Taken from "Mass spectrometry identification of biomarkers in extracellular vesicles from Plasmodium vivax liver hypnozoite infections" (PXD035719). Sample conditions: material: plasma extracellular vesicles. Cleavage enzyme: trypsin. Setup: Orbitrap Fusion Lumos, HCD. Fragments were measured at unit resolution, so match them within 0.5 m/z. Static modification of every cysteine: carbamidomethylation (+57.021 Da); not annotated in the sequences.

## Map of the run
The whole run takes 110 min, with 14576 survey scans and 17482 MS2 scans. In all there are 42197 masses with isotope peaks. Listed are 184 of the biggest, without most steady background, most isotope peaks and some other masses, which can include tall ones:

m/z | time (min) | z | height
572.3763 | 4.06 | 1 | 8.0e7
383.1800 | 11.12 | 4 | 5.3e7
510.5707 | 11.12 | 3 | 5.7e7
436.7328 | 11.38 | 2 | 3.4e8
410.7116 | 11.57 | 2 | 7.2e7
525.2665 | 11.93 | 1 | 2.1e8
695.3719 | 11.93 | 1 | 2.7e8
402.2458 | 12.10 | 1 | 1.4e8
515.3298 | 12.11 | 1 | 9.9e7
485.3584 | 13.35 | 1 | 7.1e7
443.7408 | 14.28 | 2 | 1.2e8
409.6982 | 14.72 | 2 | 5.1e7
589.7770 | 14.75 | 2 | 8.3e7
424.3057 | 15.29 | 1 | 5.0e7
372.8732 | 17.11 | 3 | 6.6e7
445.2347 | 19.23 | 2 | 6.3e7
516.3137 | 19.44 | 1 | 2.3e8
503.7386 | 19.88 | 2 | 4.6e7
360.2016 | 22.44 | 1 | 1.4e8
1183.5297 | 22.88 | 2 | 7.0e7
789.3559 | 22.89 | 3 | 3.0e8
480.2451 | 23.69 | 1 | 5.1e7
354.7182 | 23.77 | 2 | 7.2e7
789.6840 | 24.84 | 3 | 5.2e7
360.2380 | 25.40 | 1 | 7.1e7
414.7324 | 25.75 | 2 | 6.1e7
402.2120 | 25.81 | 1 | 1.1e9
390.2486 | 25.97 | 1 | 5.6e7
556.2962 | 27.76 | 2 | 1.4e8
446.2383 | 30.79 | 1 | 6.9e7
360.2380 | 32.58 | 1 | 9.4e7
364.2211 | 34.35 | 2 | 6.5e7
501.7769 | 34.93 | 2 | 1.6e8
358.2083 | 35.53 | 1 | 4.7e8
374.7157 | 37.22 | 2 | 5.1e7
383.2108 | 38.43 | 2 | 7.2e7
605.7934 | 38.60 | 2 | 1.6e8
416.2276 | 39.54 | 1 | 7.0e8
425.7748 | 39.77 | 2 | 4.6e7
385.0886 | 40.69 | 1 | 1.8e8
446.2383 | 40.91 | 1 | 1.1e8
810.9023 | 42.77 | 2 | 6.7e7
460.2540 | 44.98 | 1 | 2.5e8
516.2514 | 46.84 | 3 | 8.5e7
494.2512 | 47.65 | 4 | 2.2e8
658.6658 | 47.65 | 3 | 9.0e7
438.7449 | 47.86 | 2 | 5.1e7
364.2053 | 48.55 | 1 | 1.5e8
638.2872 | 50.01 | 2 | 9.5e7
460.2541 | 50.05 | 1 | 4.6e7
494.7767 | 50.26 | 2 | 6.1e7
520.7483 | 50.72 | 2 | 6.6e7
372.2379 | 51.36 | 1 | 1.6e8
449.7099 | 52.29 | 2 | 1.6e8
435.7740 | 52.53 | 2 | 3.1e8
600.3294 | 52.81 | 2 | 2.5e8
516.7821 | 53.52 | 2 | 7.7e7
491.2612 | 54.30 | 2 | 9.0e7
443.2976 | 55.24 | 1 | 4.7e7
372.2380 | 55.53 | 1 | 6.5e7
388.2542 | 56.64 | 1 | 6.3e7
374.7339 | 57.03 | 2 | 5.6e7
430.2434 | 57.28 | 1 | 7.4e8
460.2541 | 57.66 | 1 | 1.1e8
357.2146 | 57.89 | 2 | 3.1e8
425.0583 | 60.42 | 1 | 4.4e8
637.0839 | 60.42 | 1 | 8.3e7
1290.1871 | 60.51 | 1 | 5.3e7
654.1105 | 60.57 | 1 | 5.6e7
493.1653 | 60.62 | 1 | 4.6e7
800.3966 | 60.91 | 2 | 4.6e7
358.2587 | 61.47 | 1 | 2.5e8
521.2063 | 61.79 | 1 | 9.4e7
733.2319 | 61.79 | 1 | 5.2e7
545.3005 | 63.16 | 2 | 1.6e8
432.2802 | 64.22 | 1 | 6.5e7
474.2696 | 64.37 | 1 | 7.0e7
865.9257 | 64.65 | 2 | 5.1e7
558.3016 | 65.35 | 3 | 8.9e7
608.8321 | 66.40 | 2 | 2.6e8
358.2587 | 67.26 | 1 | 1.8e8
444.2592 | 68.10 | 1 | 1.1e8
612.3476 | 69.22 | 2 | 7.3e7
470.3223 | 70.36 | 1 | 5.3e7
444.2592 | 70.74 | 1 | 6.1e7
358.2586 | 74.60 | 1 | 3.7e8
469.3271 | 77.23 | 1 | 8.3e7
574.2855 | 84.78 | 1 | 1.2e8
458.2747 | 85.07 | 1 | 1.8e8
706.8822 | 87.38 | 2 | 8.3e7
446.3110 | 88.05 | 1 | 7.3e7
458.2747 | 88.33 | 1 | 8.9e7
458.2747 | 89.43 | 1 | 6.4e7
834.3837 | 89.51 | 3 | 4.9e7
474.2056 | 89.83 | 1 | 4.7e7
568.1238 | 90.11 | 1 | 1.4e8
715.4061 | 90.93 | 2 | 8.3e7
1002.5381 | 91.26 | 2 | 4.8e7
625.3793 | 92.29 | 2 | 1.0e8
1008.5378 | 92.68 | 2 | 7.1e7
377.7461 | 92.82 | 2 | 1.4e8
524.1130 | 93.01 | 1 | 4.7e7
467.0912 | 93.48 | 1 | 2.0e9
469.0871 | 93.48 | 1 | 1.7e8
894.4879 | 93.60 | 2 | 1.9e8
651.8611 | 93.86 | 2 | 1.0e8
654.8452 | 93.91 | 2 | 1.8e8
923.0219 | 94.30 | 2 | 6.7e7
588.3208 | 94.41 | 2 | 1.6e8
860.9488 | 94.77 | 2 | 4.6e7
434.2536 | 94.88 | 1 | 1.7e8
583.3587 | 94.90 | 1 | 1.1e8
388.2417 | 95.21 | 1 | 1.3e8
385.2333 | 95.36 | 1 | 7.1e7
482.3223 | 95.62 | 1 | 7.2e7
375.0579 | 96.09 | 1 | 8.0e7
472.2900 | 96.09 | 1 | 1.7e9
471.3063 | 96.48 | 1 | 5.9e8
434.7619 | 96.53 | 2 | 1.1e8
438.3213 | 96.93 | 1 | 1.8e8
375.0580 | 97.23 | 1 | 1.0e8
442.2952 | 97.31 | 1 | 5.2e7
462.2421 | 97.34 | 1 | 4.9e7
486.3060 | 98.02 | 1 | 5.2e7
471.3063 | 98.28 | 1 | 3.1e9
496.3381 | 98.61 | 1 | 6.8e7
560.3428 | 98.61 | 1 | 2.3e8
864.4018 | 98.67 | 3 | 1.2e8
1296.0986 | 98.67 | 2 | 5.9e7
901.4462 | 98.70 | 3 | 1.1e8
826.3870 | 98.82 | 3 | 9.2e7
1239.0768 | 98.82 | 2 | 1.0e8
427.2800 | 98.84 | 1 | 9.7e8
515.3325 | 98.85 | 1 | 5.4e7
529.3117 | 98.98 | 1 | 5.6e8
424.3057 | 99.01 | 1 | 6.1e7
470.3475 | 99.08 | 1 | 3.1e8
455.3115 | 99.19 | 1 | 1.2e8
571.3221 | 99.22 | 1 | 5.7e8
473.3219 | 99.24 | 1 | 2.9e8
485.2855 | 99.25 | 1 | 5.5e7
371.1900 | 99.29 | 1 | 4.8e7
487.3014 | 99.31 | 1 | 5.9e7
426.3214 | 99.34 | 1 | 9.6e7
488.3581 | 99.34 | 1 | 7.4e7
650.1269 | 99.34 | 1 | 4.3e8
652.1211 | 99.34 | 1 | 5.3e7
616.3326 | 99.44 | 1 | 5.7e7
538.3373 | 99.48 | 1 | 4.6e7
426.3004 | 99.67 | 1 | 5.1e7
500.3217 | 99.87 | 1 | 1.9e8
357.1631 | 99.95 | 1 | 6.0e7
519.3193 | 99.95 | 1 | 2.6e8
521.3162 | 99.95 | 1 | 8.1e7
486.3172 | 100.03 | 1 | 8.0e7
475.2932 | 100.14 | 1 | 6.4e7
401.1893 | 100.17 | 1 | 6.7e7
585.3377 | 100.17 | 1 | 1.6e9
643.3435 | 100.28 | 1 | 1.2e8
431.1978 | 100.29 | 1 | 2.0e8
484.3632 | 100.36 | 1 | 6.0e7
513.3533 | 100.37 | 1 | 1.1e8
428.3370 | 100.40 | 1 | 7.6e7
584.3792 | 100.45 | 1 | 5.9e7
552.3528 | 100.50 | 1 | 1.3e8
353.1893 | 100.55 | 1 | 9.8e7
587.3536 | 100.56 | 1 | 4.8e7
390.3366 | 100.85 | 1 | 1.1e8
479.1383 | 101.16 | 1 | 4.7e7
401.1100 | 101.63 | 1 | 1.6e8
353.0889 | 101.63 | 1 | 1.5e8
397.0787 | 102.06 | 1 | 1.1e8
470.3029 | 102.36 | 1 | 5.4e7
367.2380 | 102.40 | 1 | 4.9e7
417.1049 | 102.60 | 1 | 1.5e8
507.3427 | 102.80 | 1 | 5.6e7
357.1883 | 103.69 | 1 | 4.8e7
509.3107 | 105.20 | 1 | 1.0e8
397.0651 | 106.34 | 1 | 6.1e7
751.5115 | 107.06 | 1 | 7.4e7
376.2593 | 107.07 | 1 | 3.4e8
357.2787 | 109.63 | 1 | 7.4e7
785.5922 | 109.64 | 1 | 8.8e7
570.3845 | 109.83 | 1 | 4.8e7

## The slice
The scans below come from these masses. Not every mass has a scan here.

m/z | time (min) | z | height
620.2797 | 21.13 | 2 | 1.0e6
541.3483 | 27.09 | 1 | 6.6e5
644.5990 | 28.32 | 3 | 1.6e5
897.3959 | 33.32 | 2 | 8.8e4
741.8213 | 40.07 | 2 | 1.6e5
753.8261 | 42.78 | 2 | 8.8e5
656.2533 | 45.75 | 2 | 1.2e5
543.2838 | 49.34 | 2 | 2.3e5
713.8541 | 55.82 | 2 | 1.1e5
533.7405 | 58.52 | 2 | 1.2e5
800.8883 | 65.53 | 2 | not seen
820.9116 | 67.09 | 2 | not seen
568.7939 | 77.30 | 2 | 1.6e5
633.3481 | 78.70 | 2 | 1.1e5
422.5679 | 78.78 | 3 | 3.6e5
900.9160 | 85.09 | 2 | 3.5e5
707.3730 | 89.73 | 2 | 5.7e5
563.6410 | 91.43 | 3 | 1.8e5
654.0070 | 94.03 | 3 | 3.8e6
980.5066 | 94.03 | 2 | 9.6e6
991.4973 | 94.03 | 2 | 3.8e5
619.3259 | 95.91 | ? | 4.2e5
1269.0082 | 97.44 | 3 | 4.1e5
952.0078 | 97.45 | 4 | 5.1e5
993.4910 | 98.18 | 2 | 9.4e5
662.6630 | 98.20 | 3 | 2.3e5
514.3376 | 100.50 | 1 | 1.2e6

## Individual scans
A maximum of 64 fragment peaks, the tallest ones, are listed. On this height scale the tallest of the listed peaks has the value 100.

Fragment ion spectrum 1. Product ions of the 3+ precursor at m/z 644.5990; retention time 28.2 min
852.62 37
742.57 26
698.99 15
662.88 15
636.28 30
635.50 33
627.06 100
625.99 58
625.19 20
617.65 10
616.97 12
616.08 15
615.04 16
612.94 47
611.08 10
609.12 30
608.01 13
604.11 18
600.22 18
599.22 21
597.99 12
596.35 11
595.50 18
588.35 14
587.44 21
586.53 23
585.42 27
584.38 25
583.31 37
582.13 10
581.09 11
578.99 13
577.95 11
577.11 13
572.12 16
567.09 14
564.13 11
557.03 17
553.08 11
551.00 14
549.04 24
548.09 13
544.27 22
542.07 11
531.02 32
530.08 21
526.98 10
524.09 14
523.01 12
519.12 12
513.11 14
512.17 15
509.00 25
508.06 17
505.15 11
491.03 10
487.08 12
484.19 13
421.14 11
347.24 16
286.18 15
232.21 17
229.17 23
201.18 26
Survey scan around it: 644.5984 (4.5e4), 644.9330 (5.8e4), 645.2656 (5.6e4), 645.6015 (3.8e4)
Suggested sequence: VEGYSGTAGDSM[Oxidation]NYHN[Deamidated]GR, more likely than not, 70%
Identified fragments:
y16^2	852.62
y14^2	742.57
a2	201.18
b2	229.17
y2	232.21
y3	347.24
y13^2	698.99
b3	286.18
y4	484.19

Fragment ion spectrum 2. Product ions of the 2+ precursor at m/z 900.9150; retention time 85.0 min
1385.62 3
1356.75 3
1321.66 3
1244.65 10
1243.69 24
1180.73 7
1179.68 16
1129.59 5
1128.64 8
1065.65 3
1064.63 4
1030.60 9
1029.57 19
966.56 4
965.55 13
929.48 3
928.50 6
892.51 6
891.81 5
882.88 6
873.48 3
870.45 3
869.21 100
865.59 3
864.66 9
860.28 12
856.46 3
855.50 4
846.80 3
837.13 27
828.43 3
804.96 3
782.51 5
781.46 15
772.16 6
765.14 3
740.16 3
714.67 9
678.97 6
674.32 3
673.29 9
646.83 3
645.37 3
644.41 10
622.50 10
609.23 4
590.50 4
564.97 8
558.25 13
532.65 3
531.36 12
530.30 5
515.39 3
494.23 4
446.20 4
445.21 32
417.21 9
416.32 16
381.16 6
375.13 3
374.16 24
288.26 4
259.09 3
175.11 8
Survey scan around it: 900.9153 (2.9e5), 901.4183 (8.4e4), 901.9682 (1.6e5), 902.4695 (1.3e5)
Suggested sequence: [Gln->pyro-Glu]-QM[Oxidation]DAIDVTM[Oxidation]HLDQLR, almost certain, 99%
Identified fragments:
b4	445.21
y10	1243.69
b3	374.16
y8	1029.57
y3	416.32
y6	781.46
b5	558.25
y4	531.36
y10 isotope	1244.65
y10^2	622.50
y5	644.41
b6	673.29
y12^2	714.67
y8 isotope	1030.60
y9^2	564.97
y9	1128.64
y1	175.11
y7	928.50
y11^2	678.97
y6 isotope	782.51
a5	530.30
b8-H2O	855.50
b4 isotope	446.20
y2	288.26
y11	1356.75
y7 isotope	929.48
b3 isotope	375.13
y8^2	515.39
b2	259.09
b8	873.48
b12	1385.62
b6 isotope	674.32

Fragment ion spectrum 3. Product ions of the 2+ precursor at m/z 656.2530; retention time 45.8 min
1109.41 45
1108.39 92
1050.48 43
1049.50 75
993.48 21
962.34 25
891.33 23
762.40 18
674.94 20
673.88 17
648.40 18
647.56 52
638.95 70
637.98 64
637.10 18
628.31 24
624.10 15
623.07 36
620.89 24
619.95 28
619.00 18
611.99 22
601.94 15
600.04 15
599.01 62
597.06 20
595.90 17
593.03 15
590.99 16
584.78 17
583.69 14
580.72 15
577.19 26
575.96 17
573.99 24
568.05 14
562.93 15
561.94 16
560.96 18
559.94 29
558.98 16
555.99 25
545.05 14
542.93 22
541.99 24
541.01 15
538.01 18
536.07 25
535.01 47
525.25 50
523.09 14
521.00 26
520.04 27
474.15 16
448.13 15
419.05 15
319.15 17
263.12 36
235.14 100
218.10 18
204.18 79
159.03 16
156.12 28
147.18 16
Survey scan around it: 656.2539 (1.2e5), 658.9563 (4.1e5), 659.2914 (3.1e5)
Suggested sequence: DFSAEYEEDGK + a sodium ion in place of a proton (+21.982 Da) (site open), highly likely, 90%
Identified fragments:
a2	235.14
b9	1108.39
y2	204.18
y9	1049.50
y10^2	599.01
precursor-H2O^2	647.56
y9^2	525.25
b9 isotope	1109.41
y9 isotope	1050.48
b2	263.12
y8	962.34
y7	891.33
b8	993.48
y6	762.40
y3	319.15
y1	147.18
y4	448.13

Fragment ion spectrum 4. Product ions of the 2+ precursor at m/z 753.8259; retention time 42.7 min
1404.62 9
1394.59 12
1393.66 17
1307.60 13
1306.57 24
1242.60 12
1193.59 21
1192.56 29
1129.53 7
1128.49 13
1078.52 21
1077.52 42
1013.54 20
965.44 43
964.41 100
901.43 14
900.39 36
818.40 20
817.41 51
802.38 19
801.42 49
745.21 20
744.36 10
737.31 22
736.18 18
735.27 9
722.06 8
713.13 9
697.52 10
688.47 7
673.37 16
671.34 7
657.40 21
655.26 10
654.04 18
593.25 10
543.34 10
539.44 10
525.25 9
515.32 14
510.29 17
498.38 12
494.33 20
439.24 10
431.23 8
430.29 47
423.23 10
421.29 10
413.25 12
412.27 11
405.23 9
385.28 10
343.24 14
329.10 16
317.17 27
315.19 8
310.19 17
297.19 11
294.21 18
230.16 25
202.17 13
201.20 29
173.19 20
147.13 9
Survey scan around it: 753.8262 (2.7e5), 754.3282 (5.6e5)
Suggested sequence: LSNDLM[Dioxidation]GSYAEM[Oxidation]K, highly likely, 90%
Identified fragments:
y8	964.41
y7	801.42
b4	430.29
y8 isotope	965.44
y9	1077.52
y10	1192.56
b2	201.20
y11	1306.57
y10 isotope	1193.59
y9 isotope	1078.52
y5	657.40
a2	173.19
b9	1013.54
y4	494.33
y7 isotope	802.38
y2	294.21
y11^2	654.04
y12	1393.66
a5	515.32
y11 isotope	1307.60
b4-NH3	413.25
y12 isotope	1394.59
b4-H2O	412.27
b3-H2O	297.19
y3	423.23
y9^2	539.44
b5	543.34
y6	744.36
y12^2	697.52
y3-H2O	405.23
b5-H2O	525.25
y1	147.13
b3	315.19
b4 isotope	431.23

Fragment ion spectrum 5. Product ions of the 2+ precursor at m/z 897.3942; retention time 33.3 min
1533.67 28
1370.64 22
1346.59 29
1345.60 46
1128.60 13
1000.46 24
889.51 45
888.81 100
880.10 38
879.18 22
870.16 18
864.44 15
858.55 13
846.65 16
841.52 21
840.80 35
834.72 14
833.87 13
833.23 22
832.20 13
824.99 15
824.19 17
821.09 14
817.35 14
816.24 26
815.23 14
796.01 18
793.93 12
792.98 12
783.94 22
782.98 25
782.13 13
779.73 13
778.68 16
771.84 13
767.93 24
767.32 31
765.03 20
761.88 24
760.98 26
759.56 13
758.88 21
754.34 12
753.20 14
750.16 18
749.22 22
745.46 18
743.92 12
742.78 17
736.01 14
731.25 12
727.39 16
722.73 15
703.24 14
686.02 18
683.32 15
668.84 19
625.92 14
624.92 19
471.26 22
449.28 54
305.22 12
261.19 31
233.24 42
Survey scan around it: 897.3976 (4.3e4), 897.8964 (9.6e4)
Suggested sequence: IFYNQQNHYDGSTGK with a sodium ion in place of a proton (+21.982 Da) (unlocalised), highly likely, 90%
Identified fragments:
precursor-H2O^2	888.81
y5	449.28
b10	1345.60
a2	233.24
y14^2	840.80
b2	261.19
y13^2	767.32
b10 isotope	1346.59
y13	1533.67
y9	1000.46
y7	749.22
y12	1370.64
y12^2	686.02
b13^2	796.01
b12^2	745.46
y10	1128.60
y3	305.22

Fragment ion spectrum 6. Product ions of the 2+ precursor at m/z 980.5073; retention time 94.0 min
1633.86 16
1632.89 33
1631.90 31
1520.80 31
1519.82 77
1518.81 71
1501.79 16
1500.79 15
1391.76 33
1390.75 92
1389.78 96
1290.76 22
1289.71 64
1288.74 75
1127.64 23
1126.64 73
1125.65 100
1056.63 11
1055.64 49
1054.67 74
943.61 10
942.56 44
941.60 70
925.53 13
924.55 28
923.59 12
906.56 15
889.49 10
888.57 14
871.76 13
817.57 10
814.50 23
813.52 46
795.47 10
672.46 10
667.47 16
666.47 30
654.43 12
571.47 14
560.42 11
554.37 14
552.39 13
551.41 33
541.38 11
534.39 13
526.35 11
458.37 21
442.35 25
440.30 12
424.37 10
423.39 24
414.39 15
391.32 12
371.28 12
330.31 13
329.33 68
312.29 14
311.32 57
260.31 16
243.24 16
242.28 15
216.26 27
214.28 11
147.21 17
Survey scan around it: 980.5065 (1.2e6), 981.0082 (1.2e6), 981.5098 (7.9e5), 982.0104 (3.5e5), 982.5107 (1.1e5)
Suggested sequence: LSQLETYAIQFDQYIK, almost certain, 99%
Identified fragments:
y9	1125.65
y11	1389.78
y11 isotope	1390.75
b13-H2O	1519.82
y10	1288.74
y8	1054.67
y9 isotope	1126.64
y12	1518.81
y7	941.60
b3	329.33
y10 isotope	1289.71
b3-H2O	311.32
y8 isotope	1055.64
y6	813.52
y7 isotope	942.56
y4	551.41
y13 isotope	1632.89
b13-H2O isotope	1520.80
y13	1631.90
y5	666.47
b4	442.35
y3	423.39
y6 isotope	814.50
y1	147.21
y12-NH3	1501.79
y2-NH3	243.24
y2	260.31
y5 isotope	667.47
y2-H2O	242.28
b8	906.56
y12-H2O	1500.79
a4	414.39
b5-NH3	554.37
b8-H2O	888.57
b5	571.47
y4-NH3	534.39
y14-H2O^2	871.76
y4 isotope	552.39
y7-H2O	923.59
b6-H2O	654.43
y6-H2O	795.47
b7-H2O	817.57
b6	672.46

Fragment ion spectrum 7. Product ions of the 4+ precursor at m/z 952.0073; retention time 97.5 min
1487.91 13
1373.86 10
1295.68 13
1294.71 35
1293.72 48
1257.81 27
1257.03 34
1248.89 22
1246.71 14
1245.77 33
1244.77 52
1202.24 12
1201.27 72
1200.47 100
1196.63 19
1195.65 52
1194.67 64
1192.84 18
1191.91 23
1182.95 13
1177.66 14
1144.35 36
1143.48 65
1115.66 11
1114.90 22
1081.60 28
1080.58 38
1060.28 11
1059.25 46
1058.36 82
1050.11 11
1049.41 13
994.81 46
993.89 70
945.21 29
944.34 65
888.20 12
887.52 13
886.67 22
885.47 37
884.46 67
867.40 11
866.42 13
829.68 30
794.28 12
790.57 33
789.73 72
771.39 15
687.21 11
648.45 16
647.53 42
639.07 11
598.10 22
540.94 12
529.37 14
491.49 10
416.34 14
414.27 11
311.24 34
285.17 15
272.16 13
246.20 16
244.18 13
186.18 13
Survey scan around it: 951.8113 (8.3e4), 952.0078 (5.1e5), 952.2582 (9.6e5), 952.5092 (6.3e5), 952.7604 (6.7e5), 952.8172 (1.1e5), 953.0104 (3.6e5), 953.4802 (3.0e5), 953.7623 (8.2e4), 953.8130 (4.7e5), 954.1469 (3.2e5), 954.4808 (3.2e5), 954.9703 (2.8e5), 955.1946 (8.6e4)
Suggested sequence: LPFFYSEPVNVLNGLEVNDAVDKPQEFTIIAVVK, almost certain, 98%
Identified fragments:
y22^2	1200.47
y19^2	1058.36
y18^2	993.89
b7	884.46
y21^2	1143.48
y17^2	944.34
b10	1194.67
y11	1244.77
b10 isotope	1195.65
b11	1293.72
b11^2	647.53
b9	1080.58
b7 isotope	885.47
b11 isotope	1294.71
y23^2	1257.03
y11 isotope	1245.77
y15^2	829.68
b9 isotope	1081.60
y20^2	1114.90
y2	246.20
y4	416.34
y5	529.37
b10-NH3	1177.66
b7-H2O	866.42
y13	1487.91
y14^2	794.28
b9^2	540.94
y12^2	687.21
b8^2	491.49

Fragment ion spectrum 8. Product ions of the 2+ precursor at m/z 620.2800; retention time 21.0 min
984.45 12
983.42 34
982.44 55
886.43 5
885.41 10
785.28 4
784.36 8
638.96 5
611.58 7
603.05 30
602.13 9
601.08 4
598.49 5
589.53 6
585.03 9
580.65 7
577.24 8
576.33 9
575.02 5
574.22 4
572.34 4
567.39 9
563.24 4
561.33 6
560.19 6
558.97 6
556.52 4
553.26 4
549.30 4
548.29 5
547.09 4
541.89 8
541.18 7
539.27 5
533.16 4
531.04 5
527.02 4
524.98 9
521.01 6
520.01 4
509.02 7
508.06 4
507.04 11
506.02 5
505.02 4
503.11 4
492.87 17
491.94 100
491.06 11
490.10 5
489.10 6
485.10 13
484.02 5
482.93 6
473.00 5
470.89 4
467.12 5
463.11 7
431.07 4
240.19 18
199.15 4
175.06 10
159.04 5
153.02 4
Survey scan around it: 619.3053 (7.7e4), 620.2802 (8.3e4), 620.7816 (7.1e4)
Suggested sequence: GTVPTEM[Dioxidation]STER, about even, 55%
Identified fragments:
y8^2 or y4	491.94
y8	982.44
y8 isotope	983.42
b3-H2O	240.19
y1	175.06
y7	885.41
b6	585.03
b6-H2O	567.39
y6	784.36
b2	159.04
y7 isotope	886.43
y6 isotope	785.28

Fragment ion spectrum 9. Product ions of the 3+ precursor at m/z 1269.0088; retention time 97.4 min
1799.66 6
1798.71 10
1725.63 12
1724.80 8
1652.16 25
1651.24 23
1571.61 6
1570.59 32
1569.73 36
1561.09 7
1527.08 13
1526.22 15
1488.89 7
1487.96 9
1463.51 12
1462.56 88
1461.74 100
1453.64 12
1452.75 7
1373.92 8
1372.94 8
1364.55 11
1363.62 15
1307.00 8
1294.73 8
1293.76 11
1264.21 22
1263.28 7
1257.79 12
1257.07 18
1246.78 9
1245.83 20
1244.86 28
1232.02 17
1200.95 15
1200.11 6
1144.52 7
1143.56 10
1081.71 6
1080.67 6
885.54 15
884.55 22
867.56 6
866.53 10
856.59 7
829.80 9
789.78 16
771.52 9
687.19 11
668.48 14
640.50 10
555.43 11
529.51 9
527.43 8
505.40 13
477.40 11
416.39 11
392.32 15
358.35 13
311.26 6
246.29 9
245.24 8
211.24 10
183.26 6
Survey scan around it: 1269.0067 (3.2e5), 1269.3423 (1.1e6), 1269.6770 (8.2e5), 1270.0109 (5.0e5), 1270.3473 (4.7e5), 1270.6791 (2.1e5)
The same neutral mass as scan 7, in a different charge state and at about the same time. The peaks in common include scan 7's y5, y11, y12^2, y13, y15^2, y21^2, y22^2 and y23^2.
Suggested sequence: LPFFYSEPVNVLNGLEVNDAVDKPQEFTIIAVVK, almost certain, 99%
Identified fragments:
y27^2	1461.74
y29^2	1569.73
y11	1244.86
y30^2	1651.24
b7	884.55
y11 isotope	1245.83
y23^2	1257.07
y28^2	1526.22
b7 isotope	885.54
y25^2	1363.62
b5	668.48
b4	505.40
b3	358.35
a4	477.40
y4	416.39
y12^2	687.19
b11	1293.76
y21^2	1143.56
b2	211.24
b7-H2O	866.53
a5	640.50
y13	1487.96
y2	246.29
y5	529.51
y15^2	829.80
y12	1372.94
b11 isotope	1294.73
y12 isotope	1373.92
y31^2	1724.80
y13 isotope	1488.89
precursor-H2O^3	1263.28
a7	856.59
a2	183.26
y22^2	1200.11
b9	1080.67
b7-H2O isotope	867.56

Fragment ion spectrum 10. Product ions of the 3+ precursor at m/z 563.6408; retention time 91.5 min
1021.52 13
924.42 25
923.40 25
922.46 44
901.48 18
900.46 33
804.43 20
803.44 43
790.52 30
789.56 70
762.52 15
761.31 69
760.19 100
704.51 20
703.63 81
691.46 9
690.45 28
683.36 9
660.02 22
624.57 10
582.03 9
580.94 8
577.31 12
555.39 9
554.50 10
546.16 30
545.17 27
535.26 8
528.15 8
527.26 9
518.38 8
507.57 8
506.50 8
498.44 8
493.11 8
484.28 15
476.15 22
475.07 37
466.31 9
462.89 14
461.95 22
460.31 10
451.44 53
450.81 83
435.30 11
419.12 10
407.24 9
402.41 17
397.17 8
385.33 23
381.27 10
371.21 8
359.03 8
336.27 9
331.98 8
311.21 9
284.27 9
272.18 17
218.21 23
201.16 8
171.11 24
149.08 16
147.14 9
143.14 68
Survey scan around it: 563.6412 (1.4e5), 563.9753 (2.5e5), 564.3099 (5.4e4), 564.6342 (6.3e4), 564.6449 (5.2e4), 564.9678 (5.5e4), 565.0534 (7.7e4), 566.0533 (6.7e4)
Suggested sequence: unassigned

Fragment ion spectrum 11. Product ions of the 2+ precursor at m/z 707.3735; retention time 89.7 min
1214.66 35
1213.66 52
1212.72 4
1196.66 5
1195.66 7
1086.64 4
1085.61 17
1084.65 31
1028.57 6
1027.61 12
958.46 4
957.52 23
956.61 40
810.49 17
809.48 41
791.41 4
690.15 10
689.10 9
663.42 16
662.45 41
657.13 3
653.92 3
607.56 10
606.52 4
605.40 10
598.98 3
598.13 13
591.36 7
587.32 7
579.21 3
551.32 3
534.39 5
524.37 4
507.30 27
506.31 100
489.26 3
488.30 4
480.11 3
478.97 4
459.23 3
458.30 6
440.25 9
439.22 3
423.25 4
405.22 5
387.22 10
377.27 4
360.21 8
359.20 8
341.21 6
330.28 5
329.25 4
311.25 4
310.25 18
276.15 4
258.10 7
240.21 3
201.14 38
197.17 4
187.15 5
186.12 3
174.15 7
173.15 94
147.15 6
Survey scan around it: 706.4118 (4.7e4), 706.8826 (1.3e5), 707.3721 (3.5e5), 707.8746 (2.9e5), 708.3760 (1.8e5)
Suggested sequence: TVQ[Deamidated]GAFFGVPVYK, highly likely, 95%
Identified fragments:
y4	506.31
a2	173.15
y11	1213.66
y6	662.45
y7	809.48
y8	956.61
b2	201.14
y11 isotope	1214.66
y10	1084.65
y4 isotope	507.30
y8 isotope	957.52
y2	310.25
y7 isotope	810.49
y10 isotope	1085.61
y6 isotope	663.42
y9	1027.61
b4	387.22
y5	605.40
y11^2	607.56
b5-H2O	440.25
a4	359.20
y11-H2O	1195.66
y9 isotope	1028.57
b5	458.30
y1	147.15
b3	330.28
y5 isotope	606.52
y4-H2O	488.30
b8-H2O	791.41
y8^2	478.97

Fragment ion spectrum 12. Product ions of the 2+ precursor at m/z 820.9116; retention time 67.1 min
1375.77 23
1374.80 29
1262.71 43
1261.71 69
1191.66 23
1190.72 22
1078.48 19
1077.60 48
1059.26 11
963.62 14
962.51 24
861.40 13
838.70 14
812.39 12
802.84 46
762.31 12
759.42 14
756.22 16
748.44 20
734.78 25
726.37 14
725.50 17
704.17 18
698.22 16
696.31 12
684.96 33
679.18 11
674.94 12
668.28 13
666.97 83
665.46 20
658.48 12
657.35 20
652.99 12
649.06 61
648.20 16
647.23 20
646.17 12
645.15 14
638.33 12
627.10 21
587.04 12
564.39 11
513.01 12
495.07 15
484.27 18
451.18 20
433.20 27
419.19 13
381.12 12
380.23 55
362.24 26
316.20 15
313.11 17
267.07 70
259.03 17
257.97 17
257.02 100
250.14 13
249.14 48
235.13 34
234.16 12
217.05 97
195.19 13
Suggested sequence: EHIALDTLTYSSYK, almost certain, 98%
Identified fragments:
b2	267.07
y11	1261.71
b3	380.23
b2-H2O	249.14
y9	1077.60
y11 isotope	1262.71
y12	1374.80
b4-H2O	433.20
b3-H2O	362.24
y8	962.51
y12 isotope	1375.77
y10	1190.72
y6	748.44
b4	451.18
y5	647.23
y9 isotope	1078.48
y4	484.27
y8 isotope	963.62
y7	861.40
b3 isotope	381.12
b5	564.39

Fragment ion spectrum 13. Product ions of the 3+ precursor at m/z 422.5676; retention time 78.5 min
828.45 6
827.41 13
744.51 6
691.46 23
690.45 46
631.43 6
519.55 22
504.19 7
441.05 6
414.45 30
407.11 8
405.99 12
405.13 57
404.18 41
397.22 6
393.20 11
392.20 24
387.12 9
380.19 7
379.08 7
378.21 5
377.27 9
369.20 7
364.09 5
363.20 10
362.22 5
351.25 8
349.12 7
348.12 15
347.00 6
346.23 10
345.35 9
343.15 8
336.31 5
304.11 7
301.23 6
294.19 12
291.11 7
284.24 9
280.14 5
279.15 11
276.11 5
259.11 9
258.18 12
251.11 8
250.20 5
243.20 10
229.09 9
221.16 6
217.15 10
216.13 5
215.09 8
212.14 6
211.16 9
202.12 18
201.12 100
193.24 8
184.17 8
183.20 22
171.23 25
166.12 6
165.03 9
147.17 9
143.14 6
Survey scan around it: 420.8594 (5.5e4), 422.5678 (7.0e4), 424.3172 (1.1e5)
Suggested sequence: DLPIHPGEIFK, highly likely, 95%
Identified fragments:
a2	201.12
y6	690.45
y7^2	414.45
y6 isotope	691.46
y9^2	519.55
y7	827.41
y2	294.19
b2	229.09
b2-H2O	211.16
y1	147.17
y7 isotope	828.45

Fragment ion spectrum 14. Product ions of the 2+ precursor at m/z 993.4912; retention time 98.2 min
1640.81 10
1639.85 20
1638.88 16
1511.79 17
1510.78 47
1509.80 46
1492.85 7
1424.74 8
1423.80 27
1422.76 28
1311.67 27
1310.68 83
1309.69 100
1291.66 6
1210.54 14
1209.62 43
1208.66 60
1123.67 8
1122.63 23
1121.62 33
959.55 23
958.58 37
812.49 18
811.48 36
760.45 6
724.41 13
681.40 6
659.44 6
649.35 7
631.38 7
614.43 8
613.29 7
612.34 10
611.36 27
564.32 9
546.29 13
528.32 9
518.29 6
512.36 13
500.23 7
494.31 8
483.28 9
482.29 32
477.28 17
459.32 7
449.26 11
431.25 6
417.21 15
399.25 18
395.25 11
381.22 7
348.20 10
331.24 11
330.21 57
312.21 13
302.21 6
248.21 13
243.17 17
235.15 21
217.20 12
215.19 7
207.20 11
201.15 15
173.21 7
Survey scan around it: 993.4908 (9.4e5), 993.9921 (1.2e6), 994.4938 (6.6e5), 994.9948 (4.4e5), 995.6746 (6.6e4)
Suggested sequence: FSLESLTSYFSIESFTK, almost certain, 99%
Identified fragments:
y11	1309.69
y11 isotope	1310.68
y10	1208.66
b3-H2O	330.21
y13 isotope	1510.78
y13	1509.80
y10 isotope	1209.62
y8	958.58
y7	811.48
y9	1121.62
y4	482.29
y12	1422.76
y5	611.36
y12 isotope	1423.80
y9 isotope	1122.63
y8 isotope	959.55
b2	235.15
y14 isotope	1639.85
y7 isotope	812.49
b4	477.28
y14	1638.88
b5-H2O	546.29
y2	248.21
y6	724.41
b2-H2O	217.20
y3	395.25
a2	207.20
a4	449.26
y5 isotope	612.34
b3	348.20
y4 isotope	483.28
b5	564.32
y13-NH3	1492.85
a6	649.35
b4-H2O	459.32
b6-H2O	659.44
b7-H2O	760.45
y11-H2O	1291.66

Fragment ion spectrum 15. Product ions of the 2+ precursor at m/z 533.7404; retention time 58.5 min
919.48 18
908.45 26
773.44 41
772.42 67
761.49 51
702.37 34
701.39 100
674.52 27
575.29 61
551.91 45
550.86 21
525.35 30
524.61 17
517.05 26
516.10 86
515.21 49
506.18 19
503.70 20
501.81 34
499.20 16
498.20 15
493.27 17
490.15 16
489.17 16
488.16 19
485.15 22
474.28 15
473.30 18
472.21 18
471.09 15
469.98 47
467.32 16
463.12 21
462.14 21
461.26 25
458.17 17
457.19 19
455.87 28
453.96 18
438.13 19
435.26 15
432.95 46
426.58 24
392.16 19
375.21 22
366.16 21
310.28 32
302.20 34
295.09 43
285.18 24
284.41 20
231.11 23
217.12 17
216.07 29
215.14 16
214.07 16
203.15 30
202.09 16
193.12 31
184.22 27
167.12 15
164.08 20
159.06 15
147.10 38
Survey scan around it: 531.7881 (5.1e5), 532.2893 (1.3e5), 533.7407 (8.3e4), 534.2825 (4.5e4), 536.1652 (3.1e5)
Suggested sequence: M[Oxidation]M[Oxidation]APFFYK, almost certain, 99%
Identified fragments:
y5	701.39
y6	772.42
b2	295.09
y6 isotope	773.44
y1	147.10
y5 isotope	702.37
y2	310.28
b3	366.16
y3	457.19
y7	919.48
precursor-H2O^2	524.61

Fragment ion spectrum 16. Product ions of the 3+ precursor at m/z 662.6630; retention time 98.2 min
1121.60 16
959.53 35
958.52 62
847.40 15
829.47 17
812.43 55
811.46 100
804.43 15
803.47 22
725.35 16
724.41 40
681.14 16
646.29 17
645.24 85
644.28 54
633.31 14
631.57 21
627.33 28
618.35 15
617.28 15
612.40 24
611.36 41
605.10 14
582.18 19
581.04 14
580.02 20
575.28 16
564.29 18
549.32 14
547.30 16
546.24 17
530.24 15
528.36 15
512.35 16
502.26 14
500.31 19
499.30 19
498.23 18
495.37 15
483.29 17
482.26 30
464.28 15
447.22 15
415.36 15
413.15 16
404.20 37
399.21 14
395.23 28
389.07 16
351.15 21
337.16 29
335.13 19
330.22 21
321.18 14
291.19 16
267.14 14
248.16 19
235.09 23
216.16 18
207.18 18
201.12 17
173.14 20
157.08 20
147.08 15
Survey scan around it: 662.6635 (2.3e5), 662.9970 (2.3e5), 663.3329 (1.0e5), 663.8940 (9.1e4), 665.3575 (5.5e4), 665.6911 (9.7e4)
Same neutral mass as scan 14, in a different charge state and at about the same time. Shared peaks include that scan's y2, y3, y4, y5, y6, y7, y8 and y9.
Suggested sequence: FSLESLTSYFSIESFTK, almost certain, 99%
Identified fragments:
y7	811.46
y8	958.52
y7 isotope	812.43
y5	611.36
y6	724.41
y8 isotope	959.53
y4	482.26
y3	395.23
b2	235.09
b3-H2O	330.22
y2	248.16
b5	564.29
a2	207.18
b5-H2O	546.24
y9	1121.60
y6 isotope	725.35
y1	147.08
y4-H2O	464.28
b8-H2O	847.40
y10^2	605.10

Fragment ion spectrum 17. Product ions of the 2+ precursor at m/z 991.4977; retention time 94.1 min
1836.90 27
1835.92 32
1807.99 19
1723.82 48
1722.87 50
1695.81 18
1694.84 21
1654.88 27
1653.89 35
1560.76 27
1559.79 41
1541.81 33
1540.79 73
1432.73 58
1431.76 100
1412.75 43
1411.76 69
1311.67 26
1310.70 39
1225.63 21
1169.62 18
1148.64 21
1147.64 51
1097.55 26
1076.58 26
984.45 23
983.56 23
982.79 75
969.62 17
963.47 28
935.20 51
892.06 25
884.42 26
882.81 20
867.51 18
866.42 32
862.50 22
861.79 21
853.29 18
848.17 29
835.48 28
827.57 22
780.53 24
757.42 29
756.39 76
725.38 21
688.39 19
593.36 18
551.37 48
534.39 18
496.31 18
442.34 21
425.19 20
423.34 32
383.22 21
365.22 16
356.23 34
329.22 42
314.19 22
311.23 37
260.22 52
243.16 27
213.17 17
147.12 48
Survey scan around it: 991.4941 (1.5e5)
Compared with scan 6, the neutral mass is about 21.98 Da heavier. Recurring here: that scan's b3, b4, y1, y2, y3 and y4. Shifted by that mass: that scan's y5 to 688.39, y7 to 963.47, y8 to 1076.58, y9 to 1147.64, y10 to 1310.70.
Suggested sequence: LSQLETYAIQFDQYIK with a sodium ion in place of a proton (+21.982 Da) (unlocalised), highly likely, 90%
Identified fragments:
b12	1431.76
precursor-H2O^2	982.79
y12	1540.79
y11	1411.76
b12 isotope	1432.73
y2	260.22
y15^2	935.20
y9	1147.64
b14	1722.87
b14 isotope	1723.82
y1	147.12
y4	551.37
y11 isotope	1412.75
b3	329.22
b13	1559.79
y10	1310.70
b3-H2O	311.23
y13	1653.89
y12 isotope	1541.81
b15	1835.92
y3	423.34
y7	963.47
y6 or b7	835.48
y13 isotope	1654.88
b15 isotope	1836.90
b13 isotope	1560.76
y2-NH3	243.16
y8	1076.58
y10 isotope	1311.67
y13^2	827.57
y9 isotope	1148.64
a14	1694.84
b4	442.34
b4-NH3	425.19
y5	688.39
a15	1807.99
y4-NH3	534.39

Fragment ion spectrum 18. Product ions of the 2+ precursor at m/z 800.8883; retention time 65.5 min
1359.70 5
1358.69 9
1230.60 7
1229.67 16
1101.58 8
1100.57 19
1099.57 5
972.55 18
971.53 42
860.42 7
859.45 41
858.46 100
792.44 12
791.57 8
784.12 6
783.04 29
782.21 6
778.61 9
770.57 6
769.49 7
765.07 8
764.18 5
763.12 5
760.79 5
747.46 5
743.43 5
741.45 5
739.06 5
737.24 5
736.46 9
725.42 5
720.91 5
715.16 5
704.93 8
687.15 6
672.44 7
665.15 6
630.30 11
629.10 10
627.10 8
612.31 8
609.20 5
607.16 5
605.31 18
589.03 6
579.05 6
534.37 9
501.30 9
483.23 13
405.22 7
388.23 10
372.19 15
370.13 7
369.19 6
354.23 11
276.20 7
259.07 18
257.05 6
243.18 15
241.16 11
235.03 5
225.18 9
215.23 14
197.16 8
Suggested sequence: ELEEQ[Deamidated]LGPVAEETR, almost certain, 98%
Identified fragments:
y8	858.46
y9	971.53
y8 isotope	859.45
y10	1100.57
y9 isotope	972.55
y5	605.31
y11	1229.67
b3	372.19
b2	243.18
a2	215.23
b4-H2O	483.23
b3-H2O	354.23
b5	630.30
y3-NH3	388.23
y12	1358.69
y13^2	736.46
b2-H2O	225.18
y4	534.37
b4	501.30
y10 isotope	1101.58
b5-H2O	612.31
y2	276.20
y11 isotope	1230.60
y3	405.22
y12 isotope	1359.70
b6-H2O	725.42
b6	743.43

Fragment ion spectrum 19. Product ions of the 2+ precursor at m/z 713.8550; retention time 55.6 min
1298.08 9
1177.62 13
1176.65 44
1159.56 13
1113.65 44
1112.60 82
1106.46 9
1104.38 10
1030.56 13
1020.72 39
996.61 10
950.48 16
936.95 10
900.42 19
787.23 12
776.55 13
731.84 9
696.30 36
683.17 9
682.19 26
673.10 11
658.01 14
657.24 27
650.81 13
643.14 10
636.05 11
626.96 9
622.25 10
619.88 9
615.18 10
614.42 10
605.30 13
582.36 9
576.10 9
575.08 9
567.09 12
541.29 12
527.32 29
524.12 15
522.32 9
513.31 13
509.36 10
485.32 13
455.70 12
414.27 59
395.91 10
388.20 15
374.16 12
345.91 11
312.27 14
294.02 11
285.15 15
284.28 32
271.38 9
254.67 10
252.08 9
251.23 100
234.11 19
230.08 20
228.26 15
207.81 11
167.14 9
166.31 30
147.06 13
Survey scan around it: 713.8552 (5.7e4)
Suggested sequence: IHYLLNEDIM[Oxidation]K and a sodium ion in place of a proton (+21.982 Da), position not fixed by the fragments, highly likely, 90%
Identified fragments:
b2	251.23
b3	414.27
y9	1176.65
b8	1020.72
b4	527.32
y7	900.42
y1	147.06
y9-NH3	1159.56
y9 isotope	1177.62
b4-H2O	509.36
y4	522.32

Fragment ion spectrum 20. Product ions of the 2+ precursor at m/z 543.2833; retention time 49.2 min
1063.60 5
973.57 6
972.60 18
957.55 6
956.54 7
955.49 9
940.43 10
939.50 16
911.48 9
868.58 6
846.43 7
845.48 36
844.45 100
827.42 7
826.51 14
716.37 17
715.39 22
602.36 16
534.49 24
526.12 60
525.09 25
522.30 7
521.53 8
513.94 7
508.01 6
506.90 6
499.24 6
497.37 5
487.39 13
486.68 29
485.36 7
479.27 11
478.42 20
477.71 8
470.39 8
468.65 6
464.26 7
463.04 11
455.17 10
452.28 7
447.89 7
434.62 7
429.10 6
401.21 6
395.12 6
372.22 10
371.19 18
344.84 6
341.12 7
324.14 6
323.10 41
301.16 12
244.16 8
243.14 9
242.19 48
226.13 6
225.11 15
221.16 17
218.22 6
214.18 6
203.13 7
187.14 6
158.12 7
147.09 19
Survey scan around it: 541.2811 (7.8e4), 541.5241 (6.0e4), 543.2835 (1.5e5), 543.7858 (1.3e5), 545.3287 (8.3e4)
Suggested sequence: no peptide assigned

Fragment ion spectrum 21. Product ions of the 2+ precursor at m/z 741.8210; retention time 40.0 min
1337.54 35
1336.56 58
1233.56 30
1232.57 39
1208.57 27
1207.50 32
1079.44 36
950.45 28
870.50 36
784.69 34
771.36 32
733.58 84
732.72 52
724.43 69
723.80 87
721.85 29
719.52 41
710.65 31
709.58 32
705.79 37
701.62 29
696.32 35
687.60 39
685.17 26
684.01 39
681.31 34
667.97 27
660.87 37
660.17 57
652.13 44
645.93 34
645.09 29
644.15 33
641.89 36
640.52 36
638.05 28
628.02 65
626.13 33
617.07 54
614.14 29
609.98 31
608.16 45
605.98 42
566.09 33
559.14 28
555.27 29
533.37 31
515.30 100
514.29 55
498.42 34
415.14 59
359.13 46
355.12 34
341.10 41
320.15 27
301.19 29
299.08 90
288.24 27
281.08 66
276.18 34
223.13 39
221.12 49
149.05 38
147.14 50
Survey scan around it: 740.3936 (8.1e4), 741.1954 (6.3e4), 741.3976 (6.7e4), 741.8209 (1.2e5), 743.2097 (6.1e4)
Suggested sequence: YSSFQVSEEQEK with a sodium ion in place of a proton (+21.982 Da) (unlocalised), highly likely, 90%
Identified fragments:
b11	1336.56
y10^2	617.07
precursor-H2O^2	732.72
y1	147.14
a2	223.13
y10	1232.57
b9	1079.44
y7	870.50
b11 isotope	1337.54
y2	276.18
b10	1207.50
y6	771.36
y4	533.37
y10 isotope	1233.56
b8	950.45
b3-H2O	320.15
b10 isotope	1208.57

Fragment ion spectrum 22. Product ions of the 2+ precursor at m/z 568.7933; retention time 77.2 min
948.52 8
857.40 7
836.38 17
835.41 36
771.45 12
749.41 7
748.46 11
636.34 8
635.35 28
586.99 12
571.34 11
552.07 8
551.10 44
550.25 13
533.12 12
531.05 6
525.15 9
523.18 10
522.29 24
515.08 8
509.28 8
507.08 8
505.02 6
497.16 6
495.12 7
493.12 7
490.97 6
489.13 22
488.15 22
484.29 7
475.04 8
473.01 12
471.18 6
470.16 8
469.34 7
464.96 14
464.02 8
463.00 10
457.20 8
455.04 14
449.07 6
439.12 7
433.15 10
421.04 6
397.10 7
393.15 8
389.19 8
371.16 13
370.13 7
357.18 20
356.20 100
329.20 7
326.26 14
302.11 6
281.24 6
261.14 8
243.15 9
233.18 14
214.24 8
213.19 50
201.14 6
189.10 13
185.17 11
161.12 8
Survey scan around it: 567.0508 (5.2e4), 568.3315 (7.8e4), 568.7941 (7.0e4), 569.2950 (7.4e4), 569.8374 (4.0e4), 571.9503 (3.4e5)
Suggested sequence: GMISLLEAM[Oxidation]R, almost certain, 99%
Identified fragments:
y7	835.41
y5	635.35
y4	522.29
y7 isotope	836.38
b4-H2O	371.16
b2	189.10
y6	748.46
y4 isotope	523.18
y8	948.52
y8^2	475.04
a2	161.12
b4	389.19
y3	393.15
y5 isotope	636.34
b5-H2O	484.29
b3	302.11

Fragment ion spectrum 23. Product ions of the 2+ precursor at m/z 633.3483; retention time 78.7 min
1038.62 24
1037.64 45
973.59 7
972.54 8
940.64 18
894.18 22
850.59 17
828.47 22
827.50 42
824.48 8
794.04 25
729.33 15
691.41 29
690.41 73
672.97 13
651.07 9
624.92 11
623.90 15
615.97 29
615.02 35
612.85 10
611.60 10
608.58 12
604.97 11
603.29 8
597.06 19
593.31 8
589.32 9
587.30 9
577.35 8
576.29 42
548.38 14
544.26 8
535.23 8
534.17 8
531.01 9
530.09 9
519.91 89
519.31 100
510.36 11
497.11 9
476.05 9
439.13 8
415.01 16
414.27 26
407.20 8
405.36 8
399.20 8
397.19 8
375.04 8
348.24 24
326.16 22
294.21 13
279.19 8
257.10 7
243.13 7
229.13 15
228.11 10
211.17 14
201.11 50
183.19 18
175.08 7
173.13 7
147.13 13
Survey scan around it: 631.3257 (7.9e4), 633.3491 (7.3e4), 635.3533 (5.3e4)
The same neutral mass as scan 13, at another charge and at about the same time. The peaks in common include that scan's b2, y1, y2, y6, y7 and y7^2.
Suggested sequence: DLPIHPGEIFK, almost certain, 99%
Identified fragments:
y9^2 or y4-NH3	519.31
y6	690.41
a2	201.11
y9	1037.64
b5	576.29
y7	827.50
y6 isotope	691.41
y7^2	414.27
y9 isotope	1038.62
y7 isotope	828.47
b3	326.16
y8	940.64
b2	229.13
b2-H2O	211.17
a5	548.38
y1	147.13
y2	294.21
b5 isotope	577.35
b4	439.13
y3	407.20
b9	972.54
y5	593.31

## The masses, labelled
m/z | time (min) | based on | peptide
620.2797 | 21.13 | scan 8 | GTVPTEM[Dioxidation]STER (uncertain)
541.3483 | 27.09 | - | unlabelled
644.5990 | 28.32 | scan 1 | VEGYSGTAGDSM[Oxidation]NYHN[Deamidated]GR (uncertain)
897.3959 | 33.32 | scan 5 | IFYNQQNHYDGSTGK and a sodium ion in place of a proton (+21.982 Da), position not fixed by the fragments
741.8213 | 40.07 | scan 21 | YSSFQVSEEQEK and a sodium ion in place of a proton (+21.982 Da), position not fixed by the fragments
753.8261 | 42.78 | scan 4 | LSNDLM[Dioxidation]GSYAEM[Oxidation]K
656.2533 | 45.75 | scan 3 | DFSAEYEEDGK plus a sodium ion in place of a proton (+21.982 Da), site not determined
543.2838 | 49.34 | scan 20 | unlabelled
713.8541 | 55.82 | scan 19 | IHYLLNEDIM[Oxidation]K plus a sodium ion in place of a proton (+21.982 Da), site not determined
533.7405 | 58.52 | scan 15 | M[Oxidation]M[Oxidation]APFFYK
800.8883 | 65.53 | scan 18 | ELEEQ[Deamidated]LGPVAEETR
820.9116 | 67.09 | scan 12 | EHIALDTLTYSSYK
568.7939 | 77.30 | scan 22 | GMISLLEAM[Oxidation]R
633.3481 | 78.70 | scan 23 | DLPIHPGEIFK
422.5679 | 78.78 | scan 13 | DLPIHPGEIFK
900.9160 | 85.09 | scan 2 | [Gln->pyro-Glu]-QM[Oxidation]DAIDVTM[Oxidation]HLDQLR
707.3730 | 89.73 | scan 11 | TVQ[Deamidated]GAFFGVPVYK
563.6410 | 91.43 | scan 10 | unlabelled
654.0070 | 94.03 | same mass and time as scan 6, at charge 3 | LSQLETYAIQFDQYIK
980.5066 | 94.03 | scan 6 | LSQLETYAIQFDQYIK
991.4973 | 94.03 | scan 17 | LSQLETYAIQFDQYIK with a sodium ion in place of a proton (+21.982 Da) (unlocalised)
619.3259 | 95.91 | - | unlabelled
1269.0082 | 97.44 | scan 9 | LPFFYSEPVNVLNGLEVNDAVDKPQEFTIIAVVK
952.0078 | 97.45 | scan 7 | LPFFYSEPVNVLNGLEVNDAVDKPQEFTIIAVVK
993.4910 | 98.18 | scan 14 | FSLESLTSYFSIESFTK
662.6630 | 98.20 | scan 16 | FSLESLTSYFSIESFTK
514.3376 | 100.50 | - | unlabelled